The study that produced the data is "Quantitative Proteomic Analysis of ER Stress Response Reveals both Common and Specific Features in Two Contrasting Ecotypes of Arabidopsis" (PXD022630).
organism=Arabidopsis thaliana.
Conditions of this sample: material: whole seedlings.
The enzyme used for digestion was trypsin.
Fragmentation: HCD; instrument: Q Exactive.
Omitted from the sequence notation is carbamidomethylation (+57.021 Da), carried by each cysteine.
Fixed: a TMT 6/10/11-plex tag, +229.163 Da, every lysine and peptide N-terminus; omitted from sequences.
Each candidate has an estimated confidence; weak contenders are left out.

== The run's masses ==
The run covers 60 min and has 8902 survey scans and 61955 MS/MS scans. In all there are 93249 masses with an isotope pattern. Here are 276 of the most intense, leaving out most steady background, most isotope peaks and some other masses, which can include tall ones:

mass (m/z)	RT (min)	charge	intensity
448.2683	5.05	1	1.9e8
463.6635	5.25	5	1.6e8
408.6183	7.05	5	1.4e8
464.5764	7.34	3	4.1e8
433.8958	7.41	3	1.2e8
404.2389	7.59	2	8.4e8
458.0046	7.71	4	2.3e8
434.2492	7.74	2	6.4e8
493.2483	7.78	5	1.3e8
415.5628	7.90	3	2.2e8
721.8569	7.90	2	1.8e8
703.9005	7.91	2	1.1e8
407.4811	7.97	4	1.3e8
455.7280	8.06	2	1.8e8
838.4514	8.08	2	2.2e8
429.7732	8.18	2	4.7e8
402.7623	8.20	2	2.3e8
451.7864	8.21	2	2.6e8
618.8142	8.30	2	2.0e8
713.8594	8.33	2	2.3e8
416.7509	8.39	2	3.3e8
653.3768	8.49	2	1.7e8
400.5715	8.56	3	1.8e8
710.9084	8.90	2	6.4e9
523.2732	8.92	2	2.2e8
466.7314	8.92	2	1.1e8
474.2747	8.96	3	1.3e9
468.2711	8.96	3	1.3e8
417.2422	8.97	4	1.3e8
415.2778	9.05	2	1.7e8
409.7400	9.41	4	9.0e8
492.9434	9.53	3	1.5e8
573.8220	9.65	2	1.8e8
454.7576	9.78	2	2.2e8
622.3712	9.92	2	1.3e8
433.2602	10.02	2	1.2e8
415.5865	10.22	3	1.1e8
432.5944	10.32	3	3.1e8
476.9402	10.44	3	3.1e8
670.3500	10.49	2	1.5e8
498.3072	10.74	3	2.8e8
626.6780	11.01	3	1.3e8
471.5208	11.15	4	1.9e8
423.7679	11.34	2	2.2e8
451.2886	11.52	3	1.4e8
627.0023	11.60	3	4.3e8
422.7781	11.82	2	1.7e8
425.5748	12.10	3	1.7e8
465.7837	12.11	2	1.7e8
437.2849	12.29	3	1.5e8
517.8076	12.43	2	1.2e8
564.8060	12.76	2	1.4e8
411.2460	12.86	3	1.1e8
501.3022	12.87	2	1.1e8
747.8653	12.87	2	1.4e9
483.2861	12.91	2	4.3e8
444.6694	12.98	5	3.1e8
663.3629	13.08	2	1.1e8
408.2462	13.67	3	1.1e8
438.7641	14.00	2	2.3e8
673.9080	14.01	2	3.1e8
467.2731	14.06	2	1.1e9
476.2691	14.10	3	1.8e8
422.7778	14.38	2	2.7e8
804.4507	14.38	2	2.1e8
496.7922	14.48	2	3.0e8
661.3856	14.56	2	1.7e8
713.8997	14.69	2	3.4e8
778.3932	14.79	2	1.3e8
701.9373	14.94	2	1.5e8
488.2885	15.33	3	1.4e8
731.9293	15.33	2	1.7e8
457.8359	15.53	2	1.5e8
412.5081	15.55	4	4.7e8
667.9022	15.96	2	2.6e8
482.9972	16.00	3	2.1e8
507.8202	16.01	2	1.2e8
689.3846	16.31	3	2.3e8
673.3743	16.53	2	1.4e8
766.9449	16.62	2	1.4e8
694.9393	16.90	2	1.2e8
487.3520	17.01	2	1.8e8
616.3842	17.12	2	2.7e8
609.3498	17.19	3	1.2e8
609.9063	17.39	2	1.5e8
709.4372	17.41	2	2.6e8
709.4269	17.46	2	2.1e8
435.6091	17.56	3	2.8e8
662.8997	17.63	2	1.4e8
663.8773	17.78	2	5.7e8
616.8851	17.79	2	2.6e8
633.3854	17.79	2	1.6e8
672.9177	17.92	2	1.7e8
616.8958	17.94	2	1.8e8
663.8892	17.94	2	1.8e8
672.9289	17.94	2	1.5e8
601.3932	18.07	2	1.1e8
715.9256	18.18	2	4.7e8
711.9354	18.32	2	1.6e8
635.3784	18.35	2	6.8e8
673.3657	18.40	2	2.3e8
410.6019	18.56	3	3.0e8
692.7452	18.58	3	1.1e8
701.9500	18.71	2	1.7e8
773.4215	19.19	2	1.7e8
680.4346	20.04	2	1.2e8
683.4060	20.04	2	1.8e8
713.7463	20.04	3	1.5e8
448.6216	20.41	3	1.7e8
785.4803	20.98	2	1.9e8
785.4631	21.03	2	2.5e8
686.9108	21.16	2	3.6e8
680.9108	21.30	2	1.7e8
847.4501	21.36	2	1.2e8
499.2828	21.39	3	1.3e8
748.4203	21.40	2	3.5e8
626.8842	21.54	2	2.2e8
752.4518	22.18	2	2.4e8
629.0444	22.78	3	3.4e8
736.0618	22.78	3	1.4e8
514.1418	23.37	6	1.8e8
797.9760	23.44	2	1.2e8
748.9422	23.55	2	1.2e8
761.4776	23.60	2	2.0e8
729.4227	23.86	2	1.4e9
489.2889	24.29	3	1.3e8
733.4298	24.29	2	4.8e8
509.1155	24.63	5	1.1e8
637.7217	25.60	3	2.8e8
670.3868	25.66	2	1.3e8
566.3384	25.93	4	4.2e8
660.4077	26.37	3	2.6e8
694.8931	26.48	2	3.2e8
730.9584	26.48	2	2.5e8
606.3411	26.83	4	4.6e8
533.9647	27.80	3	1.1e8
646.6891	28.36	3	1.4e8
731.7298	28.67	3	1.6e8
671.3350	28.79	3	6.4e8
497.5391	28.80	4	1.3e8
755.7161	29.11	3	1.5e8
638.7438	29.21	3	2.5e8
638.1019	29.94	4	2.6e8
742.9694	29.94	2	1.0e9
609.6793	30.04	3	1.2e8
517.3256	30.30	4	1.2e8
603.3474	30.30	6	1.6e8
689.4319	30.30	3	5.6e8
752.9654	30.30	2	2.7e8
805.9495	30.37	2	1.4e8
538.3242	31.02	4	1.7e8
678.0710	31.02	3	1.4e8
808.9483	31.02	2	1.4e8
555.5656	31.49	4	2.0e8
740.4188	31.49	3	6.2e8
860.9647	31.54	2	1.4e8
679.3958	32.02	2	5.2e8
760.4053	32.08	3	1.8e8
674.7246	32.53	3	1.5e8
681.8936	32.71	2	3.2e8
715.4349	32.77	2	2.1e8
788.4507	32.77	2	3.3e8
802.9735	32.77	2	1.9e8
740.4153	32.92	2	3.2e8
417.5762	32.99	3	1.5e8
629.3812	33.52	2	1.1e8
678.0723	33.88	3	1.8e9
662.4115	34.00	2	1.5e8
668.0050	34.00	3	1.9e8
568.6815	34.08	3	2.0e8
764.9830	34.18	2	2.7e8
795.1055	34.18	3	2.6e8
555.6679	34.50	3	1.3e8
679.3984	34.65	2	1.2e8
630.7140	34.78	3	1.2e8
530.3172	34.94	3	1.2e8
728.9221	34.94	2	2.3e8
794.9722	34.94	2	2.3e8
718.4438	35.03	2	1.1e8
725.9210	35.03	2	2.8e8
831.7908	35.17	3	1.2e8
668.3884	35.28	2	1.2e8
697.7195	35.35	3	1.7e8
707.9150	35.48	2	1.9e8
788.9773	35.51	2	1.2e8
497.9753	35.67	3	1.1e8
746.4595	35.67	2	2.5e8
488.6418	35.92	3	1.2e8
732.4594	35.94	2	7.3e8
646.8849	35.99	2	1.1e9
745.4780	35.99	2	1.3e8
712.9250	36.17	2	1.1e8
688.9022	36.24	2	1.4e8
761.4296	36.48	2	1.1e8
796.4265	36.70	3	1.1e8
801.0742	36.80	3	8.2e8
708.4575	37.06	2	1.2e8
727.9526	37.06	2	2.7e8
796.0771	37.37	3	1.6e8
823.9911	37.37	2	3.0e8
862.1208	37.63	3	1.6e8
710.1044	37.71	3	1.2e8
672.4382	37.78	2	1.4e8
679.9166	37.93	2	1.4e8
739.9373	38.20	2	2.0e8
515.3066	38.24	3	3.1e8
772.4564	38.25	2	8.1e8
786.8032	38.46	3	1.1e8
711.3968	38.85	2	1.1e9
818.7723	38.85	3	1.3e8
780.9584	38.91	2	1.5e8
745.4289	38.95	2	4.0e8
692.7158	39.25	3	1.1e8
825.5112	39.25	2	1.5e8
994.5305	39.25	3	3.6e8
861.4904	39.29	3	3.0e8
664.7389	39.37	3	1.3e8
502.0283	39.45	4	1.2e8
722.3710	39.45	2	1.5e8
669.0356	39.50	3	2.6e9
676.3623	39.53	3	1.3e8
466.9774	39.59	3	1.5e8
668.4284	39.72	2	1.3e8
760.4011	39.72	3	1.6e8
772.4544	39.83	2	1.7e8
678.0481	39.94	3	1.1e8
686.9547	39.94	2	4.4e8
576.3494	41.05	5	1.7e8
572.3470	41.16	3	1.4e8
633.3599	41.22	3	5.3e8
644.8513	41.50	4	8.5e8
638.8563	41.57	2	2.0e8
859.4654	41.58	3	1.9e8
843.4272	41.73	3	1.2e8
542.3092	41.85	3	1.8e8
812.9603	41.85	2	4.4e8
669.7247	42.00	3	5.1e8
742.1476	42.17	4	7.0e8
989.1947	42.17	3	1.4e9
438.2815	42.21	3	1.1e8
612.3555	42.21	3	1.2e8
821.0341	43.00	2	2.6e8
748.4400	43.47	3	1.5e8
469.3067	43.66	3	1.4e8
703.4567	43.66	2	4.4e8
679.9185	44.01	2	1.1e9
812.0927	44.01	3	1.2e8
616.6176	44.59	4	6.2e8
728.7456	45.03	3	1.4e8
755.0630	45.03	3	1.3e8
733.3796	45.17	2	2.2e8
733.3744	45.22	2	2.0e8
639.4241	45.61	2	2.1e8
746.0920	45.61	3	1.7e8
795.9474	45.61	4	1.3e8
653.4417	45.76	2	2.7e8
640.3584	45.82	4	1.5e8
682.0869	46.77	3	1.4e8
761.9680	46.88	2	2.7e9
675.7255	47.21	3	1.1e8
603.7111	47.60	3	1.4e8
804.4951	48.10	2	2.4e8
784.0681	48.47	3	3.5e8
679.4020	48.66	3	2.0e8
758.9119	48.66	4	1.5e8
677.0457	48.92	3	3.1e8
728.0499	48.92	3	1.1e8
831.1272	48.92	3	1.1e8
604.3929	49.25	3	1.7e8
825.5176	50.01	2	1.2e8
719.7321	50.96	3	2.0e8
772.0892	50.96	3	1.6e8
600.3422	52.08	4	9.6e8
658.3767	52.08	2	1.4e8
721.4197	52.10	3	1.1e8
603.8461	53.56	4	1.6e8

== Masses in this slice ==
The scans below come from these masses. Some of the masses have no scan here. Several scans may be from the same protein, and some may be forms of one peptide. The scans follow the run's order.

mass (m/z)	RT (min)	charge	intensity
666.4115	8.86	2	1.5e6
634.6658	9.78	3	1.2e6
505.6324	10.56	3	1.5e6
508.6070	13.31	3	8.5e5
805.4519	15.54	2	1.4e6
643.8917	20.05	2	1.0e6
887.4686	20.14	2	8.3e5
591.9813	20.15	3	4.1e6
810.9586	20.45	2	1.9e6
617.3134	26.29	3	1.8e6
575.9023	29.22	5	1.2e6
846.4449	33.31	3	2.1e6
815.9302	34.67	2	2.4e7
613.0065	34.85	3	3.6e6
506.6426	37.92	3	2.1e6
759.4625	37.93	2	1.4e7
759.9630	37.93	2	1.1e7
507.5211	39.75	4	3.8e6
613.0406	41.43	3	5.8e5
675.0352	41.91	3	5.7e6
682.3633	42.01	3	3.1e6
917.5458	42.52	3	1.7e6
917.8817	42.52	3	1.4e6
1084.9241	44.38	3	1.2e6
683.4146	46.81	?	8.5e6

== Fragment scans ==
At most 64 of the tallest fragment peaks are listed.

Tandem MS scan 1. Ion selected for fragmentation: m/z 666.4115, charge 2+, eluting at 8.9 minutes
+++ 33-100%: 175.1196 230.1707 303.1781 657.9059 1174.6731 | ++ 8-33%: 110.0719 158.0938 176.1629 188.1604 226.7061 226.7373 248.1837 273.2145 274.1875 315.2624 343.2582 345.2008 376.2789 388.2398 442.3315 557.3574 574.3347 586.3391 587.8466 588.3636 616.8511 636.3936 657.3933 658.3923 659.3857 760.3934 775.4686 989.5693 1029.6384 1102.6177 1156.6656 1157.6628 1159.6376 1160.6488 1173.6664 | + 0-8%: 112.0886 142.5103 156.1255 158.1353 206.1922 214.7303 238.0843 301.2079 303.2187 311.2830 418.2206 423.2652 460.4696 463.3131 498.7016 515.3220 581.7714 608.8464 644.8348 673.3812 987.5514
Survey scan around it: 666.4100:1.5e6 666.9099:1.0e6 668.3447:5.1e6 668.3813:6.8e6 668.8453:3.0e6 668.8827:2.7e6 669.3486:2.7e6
Peak annotations: R-NH3 immonium at 112.0886, y1-NH3 at 158.0938, y1 at 175.1196, whole tag at 230.1707, y3 at 303.1781, a1 at 315.2624, b1 at 343.2582, y5 2+ at 388.2398, y4 at 418.2206, b2 at 442.3315, b5 2+ at 515.3220, b3 at 557.3574, precursor-H2O 2+ at 657.3933, precursor-NH3 2+ at 657.9059, y5 at 775.4686, y7 at 989.5693, b5 at 1029.6384, b7 at 1157.6628
Best match: IVDKDGAR
Chance of being right: 99%
From: Proteasome subunit beta type-2-A (PBD1, O23714) (or a close relative)

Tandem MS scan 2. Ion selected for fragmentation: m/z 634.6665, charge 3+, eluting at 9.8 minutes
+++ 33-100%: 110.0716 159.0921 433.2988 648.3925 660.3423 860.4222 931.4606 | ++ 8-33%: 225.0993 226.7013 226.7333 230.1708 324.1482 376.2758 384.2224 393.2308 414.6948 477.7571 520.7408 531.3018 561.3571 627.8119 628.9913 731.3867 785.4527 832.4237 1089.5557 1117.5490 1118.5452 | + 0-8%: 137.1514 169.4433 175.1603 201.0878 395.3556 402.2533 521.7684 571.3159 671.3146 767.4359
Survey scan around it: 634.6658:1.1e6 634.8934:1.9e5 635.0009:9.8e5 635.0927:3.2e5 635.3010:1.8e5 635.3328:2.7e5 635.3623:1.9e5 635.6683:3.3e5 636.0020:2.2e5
Peak annotations: H immonium at 110.0716, W immonium at 159.0921, internal-AE at 201.0878, internal-HS at 225.0993, whole tag at 230.1708, internal-WH at 324.1482, y1 at 376.2758, y5-H2O 2+ at 384.2224, y5 2+ at 393.2308, b2 at 402.2533, y2 at 433.2988, y6-NH3 2+ at 477.7571, b3 at 531.3018, y3 at 561.3571, b9 2+ at 627.8119, precursor-NH3 3+ at 628.9913, y4 at 648.3925, b4 at 660.3423, b10 2+ at 671.3146, b5 at 731.3867, y5-H2O at 767.4359, y5 at 785.4527, a6 at 832.4237, b6 at 860.4222, b7 at 931.4606, a8 at 1089.5557, b8 at 1117.5490, b8 M+1 at 1118.5452
Best match: TAEEAEAWHSQGK
Chance of being right: 90%
From: Pyruvate, phosphate dikinase 1, chloroplastic (PPDK, O23404)

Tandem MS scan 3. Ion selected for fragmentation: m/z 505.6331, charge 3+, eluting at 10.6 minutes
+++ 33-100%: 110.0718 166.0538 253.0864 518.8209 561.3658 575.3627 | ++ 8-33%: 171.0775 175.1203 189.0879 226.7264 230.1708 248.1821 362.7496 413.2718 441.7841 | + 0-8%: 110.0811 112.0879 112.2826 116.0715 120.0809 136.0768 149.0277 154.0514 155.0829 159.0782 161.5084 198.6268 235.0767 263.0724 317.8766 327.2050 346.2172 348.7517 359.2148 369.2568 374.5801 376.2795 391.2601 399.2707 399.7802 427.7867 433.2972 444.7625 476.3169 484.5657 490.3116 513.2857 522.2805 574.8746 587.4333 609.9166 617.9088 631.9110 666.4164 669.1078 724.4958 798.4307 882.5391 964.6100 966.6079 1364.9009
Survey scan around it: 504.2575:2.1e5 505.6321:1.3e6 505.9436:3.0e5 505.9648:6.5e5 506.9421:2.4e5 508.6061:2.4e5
Peak annotations: no ion series assigned
Best match: unknown

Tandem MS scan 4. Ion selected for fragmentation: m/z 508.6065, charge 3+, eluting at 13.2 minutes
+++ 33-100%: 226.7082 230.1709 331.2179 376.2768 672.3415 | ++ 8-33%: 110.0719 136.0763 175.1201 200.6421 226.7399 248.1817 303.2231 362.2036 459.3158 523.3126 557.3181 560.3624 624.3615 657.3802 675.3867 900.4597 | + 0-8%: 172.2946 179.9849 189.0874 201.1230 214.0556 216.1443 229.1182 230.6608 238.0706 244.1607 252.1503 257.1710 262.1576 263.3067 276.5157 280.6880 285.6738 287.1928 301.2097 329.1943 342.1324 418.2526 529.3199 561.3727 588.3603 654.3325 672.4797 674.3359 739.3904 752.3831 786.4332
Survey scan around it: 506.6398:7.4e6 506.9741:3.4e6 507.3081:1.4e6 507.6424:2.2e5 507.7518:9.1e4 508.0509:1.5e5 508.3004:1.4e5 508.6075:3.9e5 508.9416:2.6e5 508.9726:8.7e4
Peak annotations: internal-DL-CO at 201.1230, internal-DL at 229.1182, whole tag at 230.1709, y2 2+ at 262.1576, a1 at 303.2231, b1 at 331.2179, internal-PED at 342.1324, y1 at 376.2768, y2-CH4SO at 459.3158, y2 at 523.3126, a3 at 529.3199, b3 at 557.3181, y3-CH4SO at 560.3624, y3-CH4SO M+1 at 561.3727, y3 at 624.3615, b4-H2O at 654.3325, b4 at 672.3415, y4-CH4SO at 675.3867, y4 at 739.3904, b6 at 900.4597
Best match: TPEDLDTM[Oxidation]K
Chance of being right: 85%
Could also be: other (15%)
From: Pyruvate, phosphate dikinase 1, chloroplastic (PPDK, O23404)

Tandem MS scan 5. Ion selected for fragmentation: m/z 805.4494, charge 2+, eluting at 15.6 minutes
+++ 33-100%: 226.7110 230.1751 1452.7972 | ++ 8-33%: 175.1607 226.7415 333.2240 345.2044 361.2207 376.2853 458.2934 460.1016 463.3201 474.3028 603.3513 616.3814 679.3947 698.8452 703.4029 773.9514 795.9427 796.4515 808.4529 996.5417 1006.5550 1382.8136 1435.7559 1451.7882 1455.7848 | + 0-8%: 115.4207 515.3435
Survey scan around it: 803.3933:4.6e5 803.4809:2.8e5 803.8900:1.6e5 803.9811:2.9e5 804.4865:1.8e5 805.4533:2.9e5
Peak annotations: whole tag at 230.1751, b1 at 345.2044, y1 at 376.2853, b2 at 458.2934, y2 at 463.3201, y4 at 679.3947, b5 at 703.4029, precursor-H2O 2+ at 796.4515, y5 at 808.4529
Best match: DLASSVEESSK
Chance of being right: 98%
From: Uncharacterized protein (AN1_LOCUS26730, A0A654GDW5)

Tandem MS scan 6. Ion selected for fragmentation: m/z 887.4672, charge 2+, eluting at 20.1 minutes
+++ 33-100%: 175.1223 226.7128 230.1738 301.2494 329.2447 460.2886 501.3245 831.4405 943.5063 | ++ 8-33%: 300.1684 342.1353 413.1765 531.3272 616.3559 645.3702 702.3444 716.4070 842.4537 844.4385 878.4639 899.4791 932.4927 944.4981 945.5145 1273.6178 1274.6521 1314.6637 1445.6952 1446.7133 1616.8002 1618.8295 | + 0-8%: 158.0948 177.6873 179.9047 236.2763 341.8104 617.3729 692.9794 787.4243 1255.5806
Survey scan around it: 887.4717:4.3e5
Peak annotations: y1-NH3 at 158.0948, y1 at 175.1223, whole tag at 230.1738, y3-NH3 at 300.1684, a1 at 301.2494, b1 at 329.2447, internal-PED at 342.1353, internal-PEDA at 413.1765, b2 at 460.2886, y5 at 501.3245, b3 at 531.3272, y6 at 616.3559, a4 at 617.3729, b4 at 645.3702, b5 at 716.4070, b6 at 831.4405, y8 at 842.4537, precursor-H2O 2+ at 878.4639, b7 at 932.4927, y9 at 943.5063, y9 M+1 at 944.4981, y9 M+2 at 945.5145, b10 at 1273.6178, y13 at 1314.6637, y14 at 1445.6952, y14 M+1 at 1446.7133
Best match: VMANADTPEDAIAAR
Chance of being right: 99%
From: Pyruvate, phosphate dikinase 1, chloroplastic (PPDK, O23404)

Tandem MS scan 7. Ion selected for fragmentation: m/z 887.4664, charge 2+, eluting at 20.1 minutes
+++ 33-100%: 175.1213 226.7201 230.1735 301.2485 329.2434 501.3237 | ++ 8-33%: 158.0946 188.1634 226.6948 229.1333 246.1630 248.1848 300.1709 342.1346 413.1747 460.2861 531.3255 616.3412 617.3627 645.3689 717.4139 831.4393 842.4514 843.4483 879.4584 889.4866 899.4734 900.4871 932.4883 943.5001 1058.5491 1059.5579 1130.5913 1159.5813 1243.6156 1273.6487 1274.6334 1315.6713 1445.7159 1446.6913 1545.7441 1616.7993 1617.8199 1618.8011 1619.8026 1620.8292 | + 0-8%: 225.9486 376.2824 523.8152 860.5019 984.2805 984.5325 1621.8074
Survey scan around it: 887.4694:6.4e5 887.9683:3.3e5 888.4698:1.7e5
Same precursor as scan 6 and at about the same time. Recurring here: that scan's b3, b4, b6, b7, y1, y5, y8 and y9.
Peak annotations: y1-NH3 at 158.0946, y1 at 175.1213, y2-NH3 at 229.1333, whole tag at 230.1735, y2 at 246.1630, y3-NH3 at 300.1709, a1 at 301.2485, b1 at 329.2434, internal-PED at 342.1346, internal-PEDA at 413.1747, b2 at 460.2861, y5 at 501.3237, b3 at 531.3255, b4 at 645.3689, b6 at 831.4393, y8 at 842.4514, b7 at 932.4883, y9 at 943.5001, y12 at 1243.6156
Best match: VMANADTPEDAIAAR
Chance of being right: 99%
From: Pyruvate, phosphate dikinase 1, chloroplastic (PPDK, O23404)

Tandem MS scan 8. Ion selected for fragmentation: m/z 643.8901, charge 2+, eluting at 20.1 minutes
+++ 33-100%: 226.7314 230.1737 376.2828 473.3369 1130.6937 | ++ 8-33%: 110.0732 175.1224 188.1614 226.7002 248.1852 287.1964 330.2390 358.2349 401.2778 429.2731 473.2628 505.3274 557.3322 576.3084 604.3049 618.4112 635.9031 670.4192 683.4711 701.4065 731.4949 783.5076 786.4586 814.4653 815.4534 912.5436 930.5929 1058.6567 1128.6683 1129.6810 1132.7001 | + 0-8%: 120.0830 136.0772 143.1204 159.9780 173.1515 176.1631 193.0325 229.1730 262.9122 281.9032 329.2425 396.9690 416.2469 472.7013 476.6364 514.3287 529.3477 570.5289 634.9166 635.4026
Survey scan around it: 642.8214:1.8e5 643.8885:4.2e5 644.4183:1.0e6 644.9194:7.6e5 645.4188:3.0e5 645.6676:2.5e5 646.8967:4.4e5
Peak annotations: whole tag at 230.1737, b1 at 287.1964, y1 at 376.2828, b2 at 416.2469, b3 at 473.2628, y2 at 473.3369, a4 at 576.3084, b4 at 604.3049, y4 at 683.4711
Best match: GEGMPIPK
Chance of being right: 99%
From: hypothetical protein (AT9943_LOCUS18035, A0A7G2F4B1)
Further peaks fit a co-eluting peptide: GAAQILEK, 2+, precursor 644.42. Ions: b2 at 358.2349, b3 at 429.2731, y2 at 505.3274, b4 at 557.3322, y3 at 618.4112, b5 at 670.4192, y4 at 731.4949, b6 at 783.5076, b7 at 912.5436, y6 at 930.5929

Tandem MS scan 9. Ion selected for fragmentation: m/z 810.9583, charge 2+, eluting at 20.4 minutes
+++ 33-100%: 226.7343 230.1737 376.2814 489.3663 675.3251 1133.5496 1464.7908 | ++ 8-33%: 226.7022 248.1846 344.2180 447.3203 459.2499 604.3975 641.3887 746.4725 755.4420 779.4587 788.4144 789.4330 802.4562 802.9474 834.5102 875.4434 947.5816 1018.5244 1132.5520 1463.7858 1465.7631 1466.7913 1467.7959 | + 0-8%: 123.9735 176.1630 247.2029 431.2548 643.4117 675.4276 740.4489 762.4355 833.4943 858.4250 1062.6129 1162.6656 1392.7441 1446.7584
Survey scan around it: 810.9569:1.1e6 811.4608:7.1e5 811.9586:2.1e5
Peak annotations: whole tag at 230.1737, b1 at 344.2180, y1 at 376.2814, a2 at 431.2548, b2 at 459.2499, y2 at 489.3663, y3 at 604.3975, b4 at 675.3251, y4 at 675.4276, y5 at 746.4725, b5 at 788.4144, precursor-NH3 2+ at 802.4562, precursor-NH3 2+ M+1 at 802.9474, y6 at 833.4943, b6-NH3 at 858.4250, b6 at 875.4434, b9 at 1132.5520, y9 at 1162.6656
Best match: NDTDLSAADLK
Chance of being right: 99%
From: Pyruvate, phosphate dikinase 1, chloroplastic (PPDK, O23404)

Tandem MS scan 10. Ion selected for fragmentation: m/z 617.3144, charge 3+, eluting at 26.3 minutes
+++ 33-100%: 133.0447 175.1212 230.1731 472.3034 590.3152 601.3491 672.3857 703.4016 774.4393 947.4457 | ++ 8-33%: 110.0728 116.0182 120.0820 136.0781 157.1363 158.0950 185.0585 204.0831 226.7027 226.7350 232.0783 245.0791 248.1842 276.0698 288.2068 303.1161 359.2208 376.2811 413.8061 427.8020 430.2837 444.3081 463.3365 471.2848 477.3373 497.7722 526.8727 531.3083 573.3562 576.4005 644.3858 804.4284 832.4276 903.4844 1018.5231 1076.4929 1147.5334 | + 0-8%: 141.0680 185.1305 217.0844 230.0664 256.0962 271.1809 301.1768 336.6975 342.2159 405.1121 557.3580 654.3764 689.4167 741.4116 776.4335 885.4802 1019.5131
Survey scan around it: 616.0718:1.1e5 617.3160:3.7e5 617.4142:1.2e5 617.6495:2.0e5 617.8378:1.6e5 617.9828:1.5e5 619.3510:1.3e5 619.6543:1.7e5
Peak annotations: C(cam) immonium at 133.0447, internal-AI-CO at 157.1363, y1-NH3 at 158.0950, y1 at 175.1212, internal-AI at 185.1305, internal-AC-CO at 204.0831, internal-DE-CO at 217.0844, whole tag at 230.1731, internal-AC at 232.0783, internal-DE at 245.0791, y2-NH3 at 271.1809, internal-CD at 276.0698, y2 at 288.2068, internal-CAA at 303.1161, y3-NH3 at 342.2159, b1 at 359.2208, internal-CDE at 405.1121, y4 at 430.2837, a2 at 444.3081, b2 at 472.3034, a3 at 573.3562, y5 at 590.3152, b3 at 601.3491, a4 at 644.3858, b4-H2O at 654.3764, b4 at 672.3857, y6 at 703.4016, y7 at 774.4393, y8-H2O at 885.4802, y8 at 903.4844, b6 at 947.4457, b7 at 1076.4929, b8 at 1147.5334
Best match: EIEACDEAICAAIR
Chance of being right: 99%
From: SWI/SNF complex component SNF12 homolog (At5g14170, Q9FMT4)

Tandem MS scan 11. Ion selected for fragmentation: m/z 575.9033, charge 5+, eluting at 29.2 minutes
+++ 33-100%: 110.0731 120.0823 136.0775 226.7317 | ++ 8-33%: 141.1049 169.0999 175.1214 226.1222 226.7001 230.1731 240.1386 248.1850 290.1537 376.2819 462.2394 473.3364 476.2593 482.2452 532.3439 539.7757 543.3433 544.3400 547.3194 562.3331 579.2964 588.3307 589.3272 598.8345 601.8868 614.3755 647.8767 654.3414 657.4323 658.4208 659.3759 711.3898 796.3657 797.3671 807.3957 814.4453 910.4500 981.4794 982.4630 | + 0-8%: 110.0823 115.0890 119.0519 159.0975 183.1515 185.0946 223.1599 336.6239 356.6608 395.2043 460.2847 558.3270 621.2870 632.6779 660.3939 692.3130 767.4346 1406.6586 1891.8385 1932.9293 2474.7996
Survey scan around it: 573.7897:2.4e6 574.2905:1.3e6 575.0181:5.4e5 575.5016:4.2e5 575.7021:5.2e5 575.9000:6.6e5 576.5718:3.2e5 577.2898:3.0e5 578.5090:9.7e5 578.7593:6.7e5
Peak annotations: H immonium at 110.0731, F immonium at 120.0823, Y immonium at 136.0775, y1 at 175.1214, internal-PS at 185.0946, internal-PQ at 226.1222, whole tag at 230.1731, y5 2+ at 290.1537, y3 at 395.2043, b2 at 460.2847, b6 2+ at 476.2593, y4 at 482.2452, y5 at 579.2964, b3 at 589.3272, b14 3+ at 632.6779, b9 2+ at 654.3414, b11 2+ at 767.4346, b5 at 814.4453
Best match: MVEPQHLDQLLHPQFHDPSGYR isolated at M+2
Chance of being right: 98%
From: Pyruvate, phosphate dikinase 1, chloroplastic (PPDK, O23404)

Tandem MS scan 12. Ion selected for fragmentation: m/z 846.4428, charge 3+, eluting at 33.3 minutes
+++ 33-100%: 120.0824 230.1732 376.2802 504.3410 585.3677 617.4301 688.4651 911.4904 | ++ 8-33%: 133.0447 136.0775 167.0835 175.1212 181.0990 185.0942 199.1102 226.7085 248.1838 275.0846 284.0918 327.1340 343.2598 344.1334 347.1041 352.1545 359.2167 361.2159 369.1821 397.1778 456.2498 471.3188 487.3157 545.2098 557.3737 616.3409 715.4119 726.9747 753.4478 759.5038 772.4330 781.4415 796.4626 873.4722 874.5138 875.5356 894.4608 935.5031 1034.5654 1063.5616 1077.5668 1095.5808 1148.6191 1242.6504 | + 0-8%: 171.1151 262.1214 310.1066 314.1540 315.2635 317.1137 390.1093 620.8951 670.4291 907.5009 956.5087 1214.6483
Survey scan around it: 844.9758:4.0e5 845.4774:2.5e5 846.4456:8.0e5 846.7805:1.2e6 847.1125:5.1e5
Peak annotations: F immonium at 120.0824, C(cam) immonium at 133.0447, internal-PS-H2O at 167.0835, internal-PS at 185.0942, whole tag at 230.1732, internal-FN at 262.1214, internal-NC at 275.0846, a1 at 315.2635, internal-PND at 327.1340, b1 at 343.2598, internal-CDA at 347.1041, y1 at 376.2802, internal-NCD at 390.1093, b2 at 471.3188, y2-NH3 at 487.3157, y2 at 504.3410, a3 at 557.3737, b3 at 585.3677, y3 at 617.4301, y4 at 688.4651, y5 at 759.5038, b5 at 796.4626, b6-NH3 at 894.4608, b6 at 911.4904, y7 at 1034.5654, b8-H2O at 1077.5668, b8 at 1095.5808, y8 at 1148.6191, a9 at 1214.6483, b9 at 1242.6504
Best match: LQNPNDPSFFNCDAALQK
Chance of being right: 99%
From: SWI/SNF complex component SNF12 homolog (At5g14170, Q9FMT4)

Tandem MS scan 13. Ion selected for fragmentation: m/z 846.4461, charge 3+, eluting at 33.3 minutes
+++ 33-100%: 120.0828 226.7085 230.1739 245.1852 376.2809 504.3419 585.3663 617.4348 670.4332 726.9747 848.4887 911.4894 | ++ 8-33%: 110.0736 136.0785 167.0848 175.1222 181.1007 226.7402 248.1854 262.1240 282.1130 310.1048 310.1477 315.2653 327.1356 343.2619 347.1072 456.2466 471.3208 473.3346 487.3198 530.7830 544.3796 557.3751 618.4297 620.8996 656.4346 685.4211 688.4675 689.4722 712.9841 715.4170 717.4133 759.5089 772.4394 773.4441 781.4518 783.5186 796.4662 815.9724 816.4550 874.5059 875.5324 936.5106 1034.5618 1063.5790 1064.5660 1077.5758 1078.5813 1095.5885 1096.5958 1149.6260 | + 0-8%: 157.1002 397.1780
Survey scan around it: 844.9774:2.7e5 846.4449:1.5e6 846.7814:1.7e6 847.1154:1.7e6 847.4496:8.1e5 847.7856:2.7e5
Same precursor as scan 12 and at about the same time. Shared peaks include scan 12's b6, b8, y1, y2, y3, y4, y5 and y7.
Peak annotations: F immonium at 120.0828, whole tag at 230.1739, internal-FN at 262.1240, a1 at 315.2653, internal-PND at 327.1356, b1 at 343.2619, internal-CDA at 347.1072, y1 at 376.2809, b2 at 471.3208, y2-NH3 at 487.3198, y2 at 504.3419, a3 at 557.3751, b3 at 585.3663, y3 at 617.4348, y3 M+1 at 618.4297, y4 at 688.4675, y5 at 759.5089, b5 at 796.4662, b6 at 911.4894, y7 at 1034.5618, b8-H2O at 1077.5758, b8-NH3 at 1078.5813, b8 at 1095.5885, b8 M+1 at 1096.5958
Best match: LQNPNDPSFFNCDAALQK
Chance of being right: 99%
From: SWI/SNF complex component SNF12 homolog (At5g14170, Q9FMT4)

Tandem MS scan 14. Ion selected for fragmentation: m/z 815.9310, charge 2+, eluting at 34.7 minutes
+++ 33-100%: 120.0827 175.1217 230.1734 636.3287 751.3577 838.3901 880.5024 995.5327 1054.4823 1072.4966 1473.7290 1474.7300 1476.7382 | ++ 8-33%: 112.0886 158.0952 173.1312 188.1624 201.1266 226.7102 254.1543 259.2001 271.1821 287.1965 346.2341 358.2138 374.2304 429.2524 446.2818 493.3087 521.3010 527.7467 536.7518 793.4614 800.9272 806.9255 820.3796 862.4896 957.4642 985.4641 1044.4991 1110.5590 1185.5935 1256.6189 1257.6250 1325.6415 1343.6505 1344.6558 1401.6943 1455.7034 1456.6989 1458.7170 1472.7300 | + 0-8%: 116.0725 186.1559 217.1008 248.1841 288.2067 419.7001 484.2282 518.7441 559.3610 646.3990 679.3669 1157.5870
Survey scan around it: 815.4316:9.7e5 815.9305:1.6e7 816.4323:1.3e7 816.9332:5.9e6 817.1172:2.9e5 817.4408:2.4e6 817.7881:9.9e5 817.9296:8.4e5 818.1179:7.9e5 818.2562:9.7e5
Peak annotations: no ion series assigned
Best match: unknown

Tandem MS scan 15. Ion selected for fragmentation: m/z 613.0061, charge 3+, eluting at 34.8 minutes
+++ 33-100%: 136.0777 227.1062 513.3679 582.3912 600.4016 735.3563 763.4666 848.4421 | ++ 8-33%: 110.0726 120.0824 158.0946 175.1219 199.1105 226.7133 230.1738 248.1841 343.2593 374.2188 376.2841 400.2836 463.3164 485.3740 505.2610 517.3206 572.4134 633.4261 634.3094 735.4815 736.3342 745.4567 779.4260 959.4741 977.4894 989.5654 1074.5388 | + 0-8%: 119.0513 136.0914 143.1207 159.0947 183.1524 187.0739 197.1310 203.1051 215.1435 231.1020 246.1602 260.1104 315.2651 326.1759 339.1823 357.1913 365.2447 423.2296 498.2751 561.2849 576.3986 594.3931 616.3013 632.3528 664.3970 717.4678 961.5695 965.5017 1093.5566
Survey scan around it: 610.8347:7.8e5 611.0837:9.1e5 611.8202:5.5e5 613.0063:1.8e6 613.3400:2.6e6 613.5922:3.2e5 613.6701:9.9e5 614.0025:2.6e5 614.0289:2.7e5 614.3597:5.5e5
Peak annotations: Y immonium at 136.0777, y1-NH3 at 158.0946, y1 at 175.1219, internal-LT-H2O at 197.1310, internal-PE-CO at 199.1105, internal-TE-CO at 203.1051, internal-LT at 215.1435, internal-PE at 227.1062, whole tag at 230.1738, internal-TE at 231.1020, y2 at 246.1602, internal-MQ at 260.1104, a1 at 315.2651, b1 at 343.2593, y3-NH3 at 357.1913, y3 at 374.2188, b2 at 400.2836, a3 at 485.3740, y4 at 505.2610, b3 at 513.3679, a4 at 572.4134, b4-H2O at 582.3912, b4 at 600.4016, y5-H2O at 616.3013, y5 at 634.3094, y6 at 735.3563, a5 at 735.4815, b5-H2O at 745.4567, b5 at 763.4666, y7 at 848.4421, y8-H2O at 959.4741, a7 at 961.5695, y8 at 977.4894, b7 at 989.5654, y9 at 1074.5388
Best match: LGISYPELTEMQAR
Chance of being right: 99%
From: Pyruvate, phosphate dikinase 1, chloroplastic (PPDK, O23404)

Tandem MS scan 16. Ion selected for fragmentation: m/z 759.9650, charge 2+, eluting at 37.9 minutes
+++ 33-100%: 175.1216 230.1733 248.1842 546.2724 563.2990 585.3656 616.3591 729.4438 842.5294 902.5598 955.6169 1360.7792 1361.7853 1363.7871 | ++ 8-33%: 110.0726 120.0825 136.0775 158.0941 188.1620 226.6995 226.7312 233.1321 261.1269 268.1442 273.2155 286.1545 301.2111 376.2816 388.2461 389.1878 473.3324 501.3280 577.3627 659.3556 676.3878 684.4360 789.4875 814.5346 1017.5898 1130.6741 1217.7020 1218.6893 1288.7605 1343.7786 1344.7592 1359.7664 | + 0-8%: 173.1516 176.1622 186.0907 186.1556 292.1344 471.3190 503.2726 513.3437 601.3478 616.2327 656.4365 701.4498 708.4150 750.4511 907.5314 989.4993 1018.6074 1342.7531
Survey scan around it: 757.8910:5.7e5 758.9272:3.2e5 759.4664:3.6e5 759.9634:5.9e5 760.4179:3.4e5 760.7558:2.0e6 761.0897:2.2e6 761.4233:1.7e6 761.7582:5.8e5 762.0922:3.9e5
Peak annotations: Y immonium at 136.0775, y1-NH3 at 158.0941, y1 at 175.1216, whole tag at 230.1733, internal-PY-CO at 233.1321, internal-PY at 261.1269, a1 at 273.2155, y2-NH3 at 286.1545, internal-YQ at 292.1344, b1 at 301.2111, b2 at 388.2461, internal-PYQ at 389.1878, a3 at 473.3324, b3 at 501.3280, y4-NH3 at 546.2724, y4 at 563.2990, b4 at 616.3591, y5-NH3 at 659.3556, y5 at 676.3878, a5 at 701.4498, b5 at 729.4438, precursor-H2O 2+ at 750.4511, a6 at 814.5346, b6 at 842.5294, y7 at 902.5598, b7 at 955.6169, y8 at 1017.5898, y8 M+1 at 1018.6074, y9 at 1130.6741, y10 at 1217.7020, y10 M+1 at 1218.6893
Best match: ASLDILLPYQR isolated at M+1
Chance of being right: 99%
From: Pyruvate, phosphate dikinase 1, chloroplastic (PPDK, O23404)

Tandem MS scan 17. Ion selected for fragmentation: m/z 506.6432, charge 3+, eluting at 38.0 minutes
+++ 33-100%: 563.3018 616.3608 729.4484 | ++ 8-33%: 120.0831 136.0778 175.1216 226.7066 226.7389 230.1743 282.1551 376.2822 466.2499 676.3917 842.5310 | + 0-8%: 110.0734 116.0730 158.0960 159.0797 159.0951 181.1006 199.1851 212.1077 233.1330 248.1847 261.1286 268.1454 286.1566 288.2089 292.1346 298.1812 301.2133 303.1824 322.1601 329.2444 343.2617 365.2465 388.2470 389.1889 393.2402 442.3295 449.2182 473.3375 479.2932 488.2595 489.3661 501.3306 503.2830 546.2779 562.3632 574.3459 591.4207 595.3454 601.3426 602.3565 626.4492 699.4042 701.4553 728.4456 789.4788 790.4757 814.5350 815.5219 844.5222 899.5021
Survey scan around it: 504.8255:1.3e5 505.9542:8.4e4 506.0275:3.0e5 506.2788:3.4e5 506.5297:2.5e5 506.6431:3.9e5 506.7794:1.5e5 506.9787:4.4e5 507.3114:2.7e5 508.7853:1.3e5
Peak annotations: Y immonium at 136.0778, y1-NH3 at 158.0960, y1 at 175.1216, whole tag at 230.1743, internal-PY-CO at 233.1330, internal-PY at 261.1286, y4 2+ at 282.1551, y2-NH3 at 286.1566, internal-YQ at 292.1346, b1 at 301.2133, y2 at 303.1824, b2 at 388.2470, internal-PYQ at 389.1889, y3-NH3 at 449.2182, y3 at 466.2499, a3 at 473.3375, b3 at 501.3306, y4-NH3 at 546.2779, y4 at 563.3018, b4 at 616.3608, y5 at 676.3917, a5 at 701.4553, b5 at 729.4484, y6 at 789.4788, a6 at 814.5350, b6 at 842.5310
Best match: ASLDILLPYQR
Chance of being right: 99%
From: Pyruvate, phosphate dikinase 1, chloroplastic (PPDK, O23404)

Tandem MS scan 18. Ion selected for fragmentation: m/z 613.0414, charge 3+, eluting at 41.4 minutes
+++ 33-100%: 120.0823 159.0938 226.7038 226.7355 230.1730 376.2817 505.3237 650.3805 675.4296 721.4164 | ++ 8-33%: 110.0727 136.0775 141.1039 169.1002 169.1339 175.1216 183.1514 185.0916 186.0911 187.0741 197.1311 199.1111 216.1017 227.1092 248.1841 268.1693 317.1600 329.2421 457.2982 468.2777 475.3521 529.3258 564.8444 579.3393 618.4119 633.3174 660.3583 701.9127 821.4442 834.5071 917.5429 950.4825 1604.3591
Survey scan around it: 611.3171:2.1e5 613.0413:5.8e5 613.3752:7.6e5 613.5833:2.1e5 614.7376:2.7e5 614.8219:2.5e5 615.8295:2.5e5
Peak annotations: Y immonium at 136.0775, whole tag at 230.1730, y1 at 376.2817, y2 at 505.3237, b3 at 579.3393, y3 at 618.4119, b4 at 650.3805, y4 at 675.4296, b5 at 721.4164, b6 at 834.5071, b7-H2O at 917.5429
Best match: SVYAALTNLGLEK
Chance of being right: 99%
From: Glucan endo-1,3-beta-glucosidase 14 (At2g27500, Q9ZQG9)

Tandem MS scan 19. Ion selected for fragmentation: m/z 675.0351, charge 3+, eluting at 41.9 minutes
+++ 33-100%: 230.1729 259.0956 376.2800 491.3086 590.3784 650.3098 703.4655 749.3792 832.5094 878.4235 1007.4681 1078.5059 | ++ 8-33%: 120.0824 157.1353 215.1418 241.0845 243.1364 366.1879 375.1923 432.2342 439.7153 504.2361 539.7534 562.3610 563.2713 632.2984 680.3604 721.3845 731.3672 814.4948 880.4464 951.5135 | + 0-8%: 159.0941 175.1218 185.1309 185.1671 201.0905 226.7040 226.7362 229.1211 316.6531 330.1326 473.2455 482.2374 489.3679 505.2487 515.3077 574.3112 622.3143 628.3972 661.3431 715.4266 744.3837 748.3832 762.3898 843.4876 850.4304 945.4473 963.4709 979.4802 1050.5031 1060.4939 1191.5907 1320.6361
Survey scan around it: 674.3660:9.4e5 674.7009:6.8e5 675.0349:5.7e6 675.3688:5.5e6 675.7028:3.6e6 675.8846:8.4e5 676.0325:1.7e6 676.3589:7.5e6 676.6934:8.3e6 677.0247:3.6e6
Peak annotations: internal-AI-CO at 157.1353, internal-AI at 185.1309, internal-EA at 201.0905, internal-IE-CO at 215.1418, internal-VE at 229.1211, whole tag at 230.1729, internal-EE-H2O at 241.0845, internal-IE at 243.1364, internal-EE at 259.0956, internal-EEA at 330.1326, y1 at 376.2800, b2 at 432.2342, y2 at 491.3086, b3 at 563.2713, y3 at 590.3784, a4 at 622.3143, b4-H2O at 632.2984, b4 at 650.3098, y4 at 703.4655, a5 at 721.3845, b5-H2O at 731.3672, b5 at 749.3792, y5-H2O at 814.4948, y5 at 832.5094, a6 at 850.4304, b6 at 878.4235, a7 at 979.4802, b7 at 1007.4681, a8 at 1050.5031, b8-H2O at 1060.4939, b8 at 1078.5059, b9 at 1191.5907, b10 at 1320.6361
Best match: SDMSVEEAIELVDK
Chance of being right: 99%
From: Proteasome subunit beta type-2-A (PBD1, O23714) (or a close relative)

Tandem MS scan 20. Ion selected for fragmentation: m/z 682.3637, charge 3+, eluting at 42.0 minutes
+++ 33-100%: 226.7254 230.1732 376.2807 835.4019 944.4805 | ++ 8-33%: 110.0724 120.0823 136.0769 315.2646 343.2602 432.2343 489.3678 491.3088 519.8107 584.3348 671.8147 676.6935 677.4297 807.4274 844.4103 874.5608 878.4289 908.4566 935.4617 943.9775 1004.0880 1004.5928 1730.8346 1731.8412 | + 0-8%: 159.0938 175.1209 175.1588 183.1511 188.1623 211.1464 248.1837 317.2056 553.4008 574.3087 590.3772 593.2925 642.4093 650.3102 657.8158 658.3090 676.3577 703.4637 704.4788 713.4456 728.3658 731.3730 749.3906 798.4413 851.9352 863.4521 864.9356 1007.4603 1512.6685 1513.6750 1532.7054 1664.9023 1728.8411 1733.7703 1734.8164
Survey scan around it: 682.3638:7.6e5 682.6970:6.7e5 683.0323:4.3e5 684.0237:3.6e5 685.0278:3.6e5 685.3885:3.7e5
Relative to scan 19, this peptide measures about 21.99 Da heavier. The peaks in common include that scan's b2, b4, b6, b7, y1, y2, y3 and y4.
Peak annotations: whole tag at 230.1732, b1 at 317.2056, y1 at 376.2807, b2 at 432.2343, y2 at 491.3088, y7 2+ at 519.8107, y8 2+ at 584.3348, y3 at 590.3772, b4 at 650.3102, precursor-H2O 3+ at 676.3577, precursor-NH3 3+ at 676.6935, y4 at 703.4637, y4 M+1 at 704.4788, b5-H2O at 731.3730, y12 2+ at 807.4274, y13 2+ at 864.9356, b6 at 878.4289, b7 at 1007.4603
Best match: SDMSVEEAIELVDK plus a sodium ion in place of a proton (+21.982 Da), site not determined
Chance of being right: 90%
From: Proteasome subunit beta type-2-A (PBD1, O23714) (or a close relative)

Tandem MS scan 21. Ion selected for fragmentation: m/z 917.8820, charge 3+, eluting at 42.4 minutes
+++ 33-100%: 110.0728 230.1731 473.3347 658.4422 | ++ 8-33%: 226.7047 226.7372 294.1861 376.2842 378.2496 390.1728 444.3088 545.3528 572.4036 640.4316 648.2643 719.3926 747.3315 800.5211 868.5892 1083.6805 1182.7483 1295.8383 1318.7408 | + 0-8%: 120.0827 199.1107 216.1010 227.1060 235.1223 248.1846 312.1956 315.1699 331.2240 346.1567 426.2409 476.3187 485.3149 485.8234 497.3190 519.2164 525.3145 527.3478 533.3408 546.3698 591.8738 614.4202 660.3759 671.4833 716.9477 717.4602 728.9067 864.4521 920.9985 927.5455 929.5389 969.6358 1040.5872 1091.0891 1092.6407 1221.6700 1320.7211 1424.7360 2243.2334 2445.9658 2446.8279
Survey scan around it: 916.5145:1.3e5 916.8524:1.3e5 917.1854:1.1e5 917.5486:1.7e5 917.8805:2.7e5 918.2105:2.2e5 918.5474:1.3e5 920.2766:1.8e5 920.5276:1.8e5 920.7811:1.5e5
Peak annotations: H immonium at 110.0728, internal-PE-CO at 199.1107, internal-TN at 216.1010, internal-PE at 227.1060, whole tag at 230.1731, internal-HP at 235.1223, internal-TIP-H2O at 294.1861, internal-TIP at 312.1956, internal-TNV at 315.1699, b1 at 331.2240, y1 at 376.2842, internal-PEY at 390.1728, internal-PITN at 426.2409, b2 at 444.3088, y2 at 473.3347, internal-PEYE at 519.2164, internal-PITNV at 525.3145, b3-H2O at 527.3478, b3 at 545.3528, y3 at 572.4036, b4-H2O at 640.4316, internal-PEYEE at 648.2643, b4 at 658.4422, y4 at 671.4833, b11 2+ at 716.9477, b11 2+ M+1 at 717.4602, y10-H2O 2+ at 719.3926, internal-PEYEEV at 747.3315, y5 at 800.5211, b6 at 868.5892, y6 at 929.5389, b7 at 969.6358, b16 2+ at 1040.5872, b8 at 1083.6805, y7 at 1092.6407, b9 at 1182.7483, y8 at 1221.6700, b10 at 1295.8383, y9 at 1318.7408
Best match: TLTIPITNVIHPEYEEVVPK isolated at M+1
Chance of being right: 99%
From: a variant or close relative of hypothetical protein (AT9943_LOCUS18035, A0A7G2F4B1)

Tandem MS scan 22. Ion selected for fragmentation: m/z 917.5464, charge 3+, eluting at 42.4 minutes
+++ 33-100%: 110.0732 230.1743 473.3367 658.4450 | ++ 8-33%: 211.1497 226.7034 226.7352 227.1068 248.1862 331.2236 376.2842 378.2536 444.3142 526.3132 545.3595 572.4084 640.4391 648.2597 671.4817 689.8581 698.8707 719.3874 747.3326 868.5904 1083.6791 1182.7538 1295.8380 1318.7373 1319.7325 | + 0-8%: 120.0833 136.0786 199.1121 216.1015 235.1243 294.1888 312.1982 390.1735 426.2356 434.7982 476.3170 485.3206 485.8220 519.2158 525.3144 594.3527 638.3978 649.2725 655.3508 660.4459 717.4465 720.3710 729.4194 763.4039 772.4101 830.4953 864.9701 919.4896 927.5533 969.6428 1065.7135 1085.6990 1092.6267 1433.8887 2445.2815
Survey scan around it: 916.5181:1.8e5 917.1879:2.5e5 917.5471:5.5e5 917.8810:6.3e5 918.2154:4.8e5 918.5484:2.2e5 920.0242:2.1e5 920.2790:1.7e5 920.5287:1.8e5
Peak annotations: H immonium at 110.0732, Y immonium at 136.0786, internal-PE-CO at 199.1121, internal-IP at 211.1497, internal-TN at 216.1015, internal-PE at 227.1068, whole tag at 230.1743, internal-HP at 235.1243, internal-TIP-H2O at 294.1888, internal-TIP at 312.1982, b1 at 331.2236, y1 at 376.2842, internal-PEY at 390.1735, b2 at 444.3142, y2 at 473.3367, internal-PEYE at 519.2158, internal-PITNV at 525.3144, b3 at 545.3595, y3 at 572.4084, internal-PITNVI at 638.3978, b4-H2O at 640.4391, internal-PEYEE at 648.2597, internal-PEYEE M+1 at 649.2725, b4 at 658.4450, y4 at 671.4817, y10-H2O 2+ at 719.3874, internal-PEYEEV at 747.3326, b6 at 868.5904, b7 at 969.6428, b8 at 1083.6791, y7 at 1092.6267, b9 at 1182.7538, b10 at 1295.8380, y9 at 1318.7373, y9 M+1 at 1319.7325
Best match: TLTIPITNVIHPEYEEVVPK
Chance of being right: 99%
From: a variant or close relative of hypothetical protein (AT9943_LOCUS18035, A0A7G2F4B1)

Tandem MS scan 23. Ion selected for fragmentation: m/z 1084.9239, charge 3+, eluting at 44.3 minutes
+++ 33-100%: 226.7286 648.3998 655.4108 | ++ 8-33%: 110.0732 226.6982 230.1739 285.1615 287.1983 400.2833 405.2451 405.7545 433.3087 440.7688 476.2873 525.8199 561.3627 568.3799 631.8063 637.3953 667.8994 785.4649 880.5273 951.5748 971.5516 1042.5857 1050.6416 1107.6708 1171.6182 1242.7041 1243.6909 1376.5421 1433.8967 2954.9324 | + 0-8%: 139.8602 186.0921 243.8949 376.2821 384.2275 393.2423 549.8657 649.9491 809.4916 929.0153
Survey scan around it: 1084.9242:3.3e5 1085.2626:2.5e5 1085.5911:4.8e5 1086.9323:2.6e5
Against scan 2, this peptide measures about 1350.77 Da heavier. Shared peaks include that scan's y1, y2, y3, y4 and y5.
Peak annotations: H immonium at 110.0732, internal-GQ at 186.0921, whole tag at 230.1739, internal-VGQ at 285.1615, b1 at 287.1983, y1 at 376.2821, y5-H2O 2+ at 384.2275, y5 2+ at 393.2423, b2 at 400.2833, y2 at 433.3087, y3 at 561.3627, b4 at 568.3799, b5-H2O at 637.3953, y4 at 648.3998, b5 at 655.4108, y5 at 785.4649, b7 at 809.4916, b8 at 880.5273, b9 at 951.5748, y6 at 971.5516, y7 at 1042.5857, b10 at 1050.6416, b11 at 1107.6708, y8 at 1171.6182
Best match: GLPASPGAAVGQVVFTAEEAEAWHSQGK
Chance of being right: 99%
From: Pyruvate, phosphate dikinase 1, chloroplastic (PPDK, O23404)

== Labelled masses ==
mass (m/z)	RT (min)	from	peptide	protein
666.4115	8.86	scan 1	IVDKDGAR	PBD1 (or a close relative)
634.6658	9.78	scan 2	TAEEAEAWHSQGK	PPDK
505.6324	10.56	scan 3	no label	-
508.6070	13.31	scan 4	TPEDLDTM[Oxidation]K	PPDK
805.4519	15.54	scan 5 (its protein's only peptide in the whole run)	DLASSVEESSK	Uncharacterized protein (A0A654GDW5) (rests on one peptide)
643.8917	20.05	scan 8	GEGMPIPK	hypothetical protein (A0A7G2F4B1)
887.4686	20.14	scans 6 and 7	VMANADTPEDAIAAR	PPDK
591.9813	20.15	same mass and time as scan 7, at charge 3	VMANADTPEDAIAAR	PPDK
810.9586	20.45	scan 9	NDTDLSAADLK	PPDK
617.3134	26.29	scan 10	EIEACDEAICAAIR	At5g14170
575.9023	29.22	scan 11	MVEPQHLDQLLHPQFHDPSGYR isolated at M+2	PPDK
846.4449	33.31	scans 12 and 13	LQNPNDPSFFNCDAALQK	At5g14170
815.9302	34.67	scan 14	no label	-
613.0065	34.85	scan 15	LGISYPELTEMQAR	PPDK
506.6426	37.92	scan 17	ASLDILLPYQR	PPDK
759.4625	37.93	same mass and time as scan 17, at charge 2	ASLDILLPYQR	PPDK
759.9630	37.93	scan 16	ASLDILLPYQR isolated at M+1	PPDK
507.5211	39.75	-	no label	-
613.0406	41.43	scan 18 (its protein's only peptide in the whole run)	SVYAALTNLGLEK	At2g27500 (rests on one peptide)
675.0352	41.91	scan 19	SDMSVEEAIELVDK	PBD1 (or a close relative)
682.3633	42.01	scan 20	SDMSVEEAIELVDK, carrying a sodium ion in place of a proton (+21.982 Da) at an undetermined site	PBD1 (or a close relative)
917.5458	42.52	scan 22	TLTIPITNVIHPEYEEVVPK	a variant or close relative of hypothetical protein (A0A7G2F4B1)
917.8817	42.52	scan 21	TLTIPITNVIHPEYEEVVPK isolated at M+1	a variant or close relative of hypothetical protein (A0A7G2F4B1)
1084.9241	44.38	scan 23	GLPASPGAAVGQVVFTAEEAEAWHSQGK	PPDK
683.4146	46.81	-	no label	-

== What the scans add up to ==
- Scans 1, 19 and 20: 2 peptides of Proteasome subunit beta type-2-A (PBD1, O23714). These scans cover residues 148-161 and 181-188 of its 204 residues. Each could also come from a close relative.
- Scans 2, 4, 6, 7, 9, 11, 15, 16, 17 and 23: 8 peptides of Pyruvate, phosphate dikinase 1, chloroplastic (PPDK, O23404). These scans cover residues 258-268, 377-385, 457-478, 485-512, 626-640, 679-689 and 761-774 of its 963 residues.
- Scans 8, 21 and 22: 2 peptides of hypothetical protein (AT9943_LOCUS18035, A0A7G2F4B1) or of its close relatives.
- Scans 10, 12 and 13: 2 peptides of SWI/SNF complex component SNF12 homolog (At5g14170, Q9FMT4). These scans cover residues 352-369 and 440-453 of its 534 residues.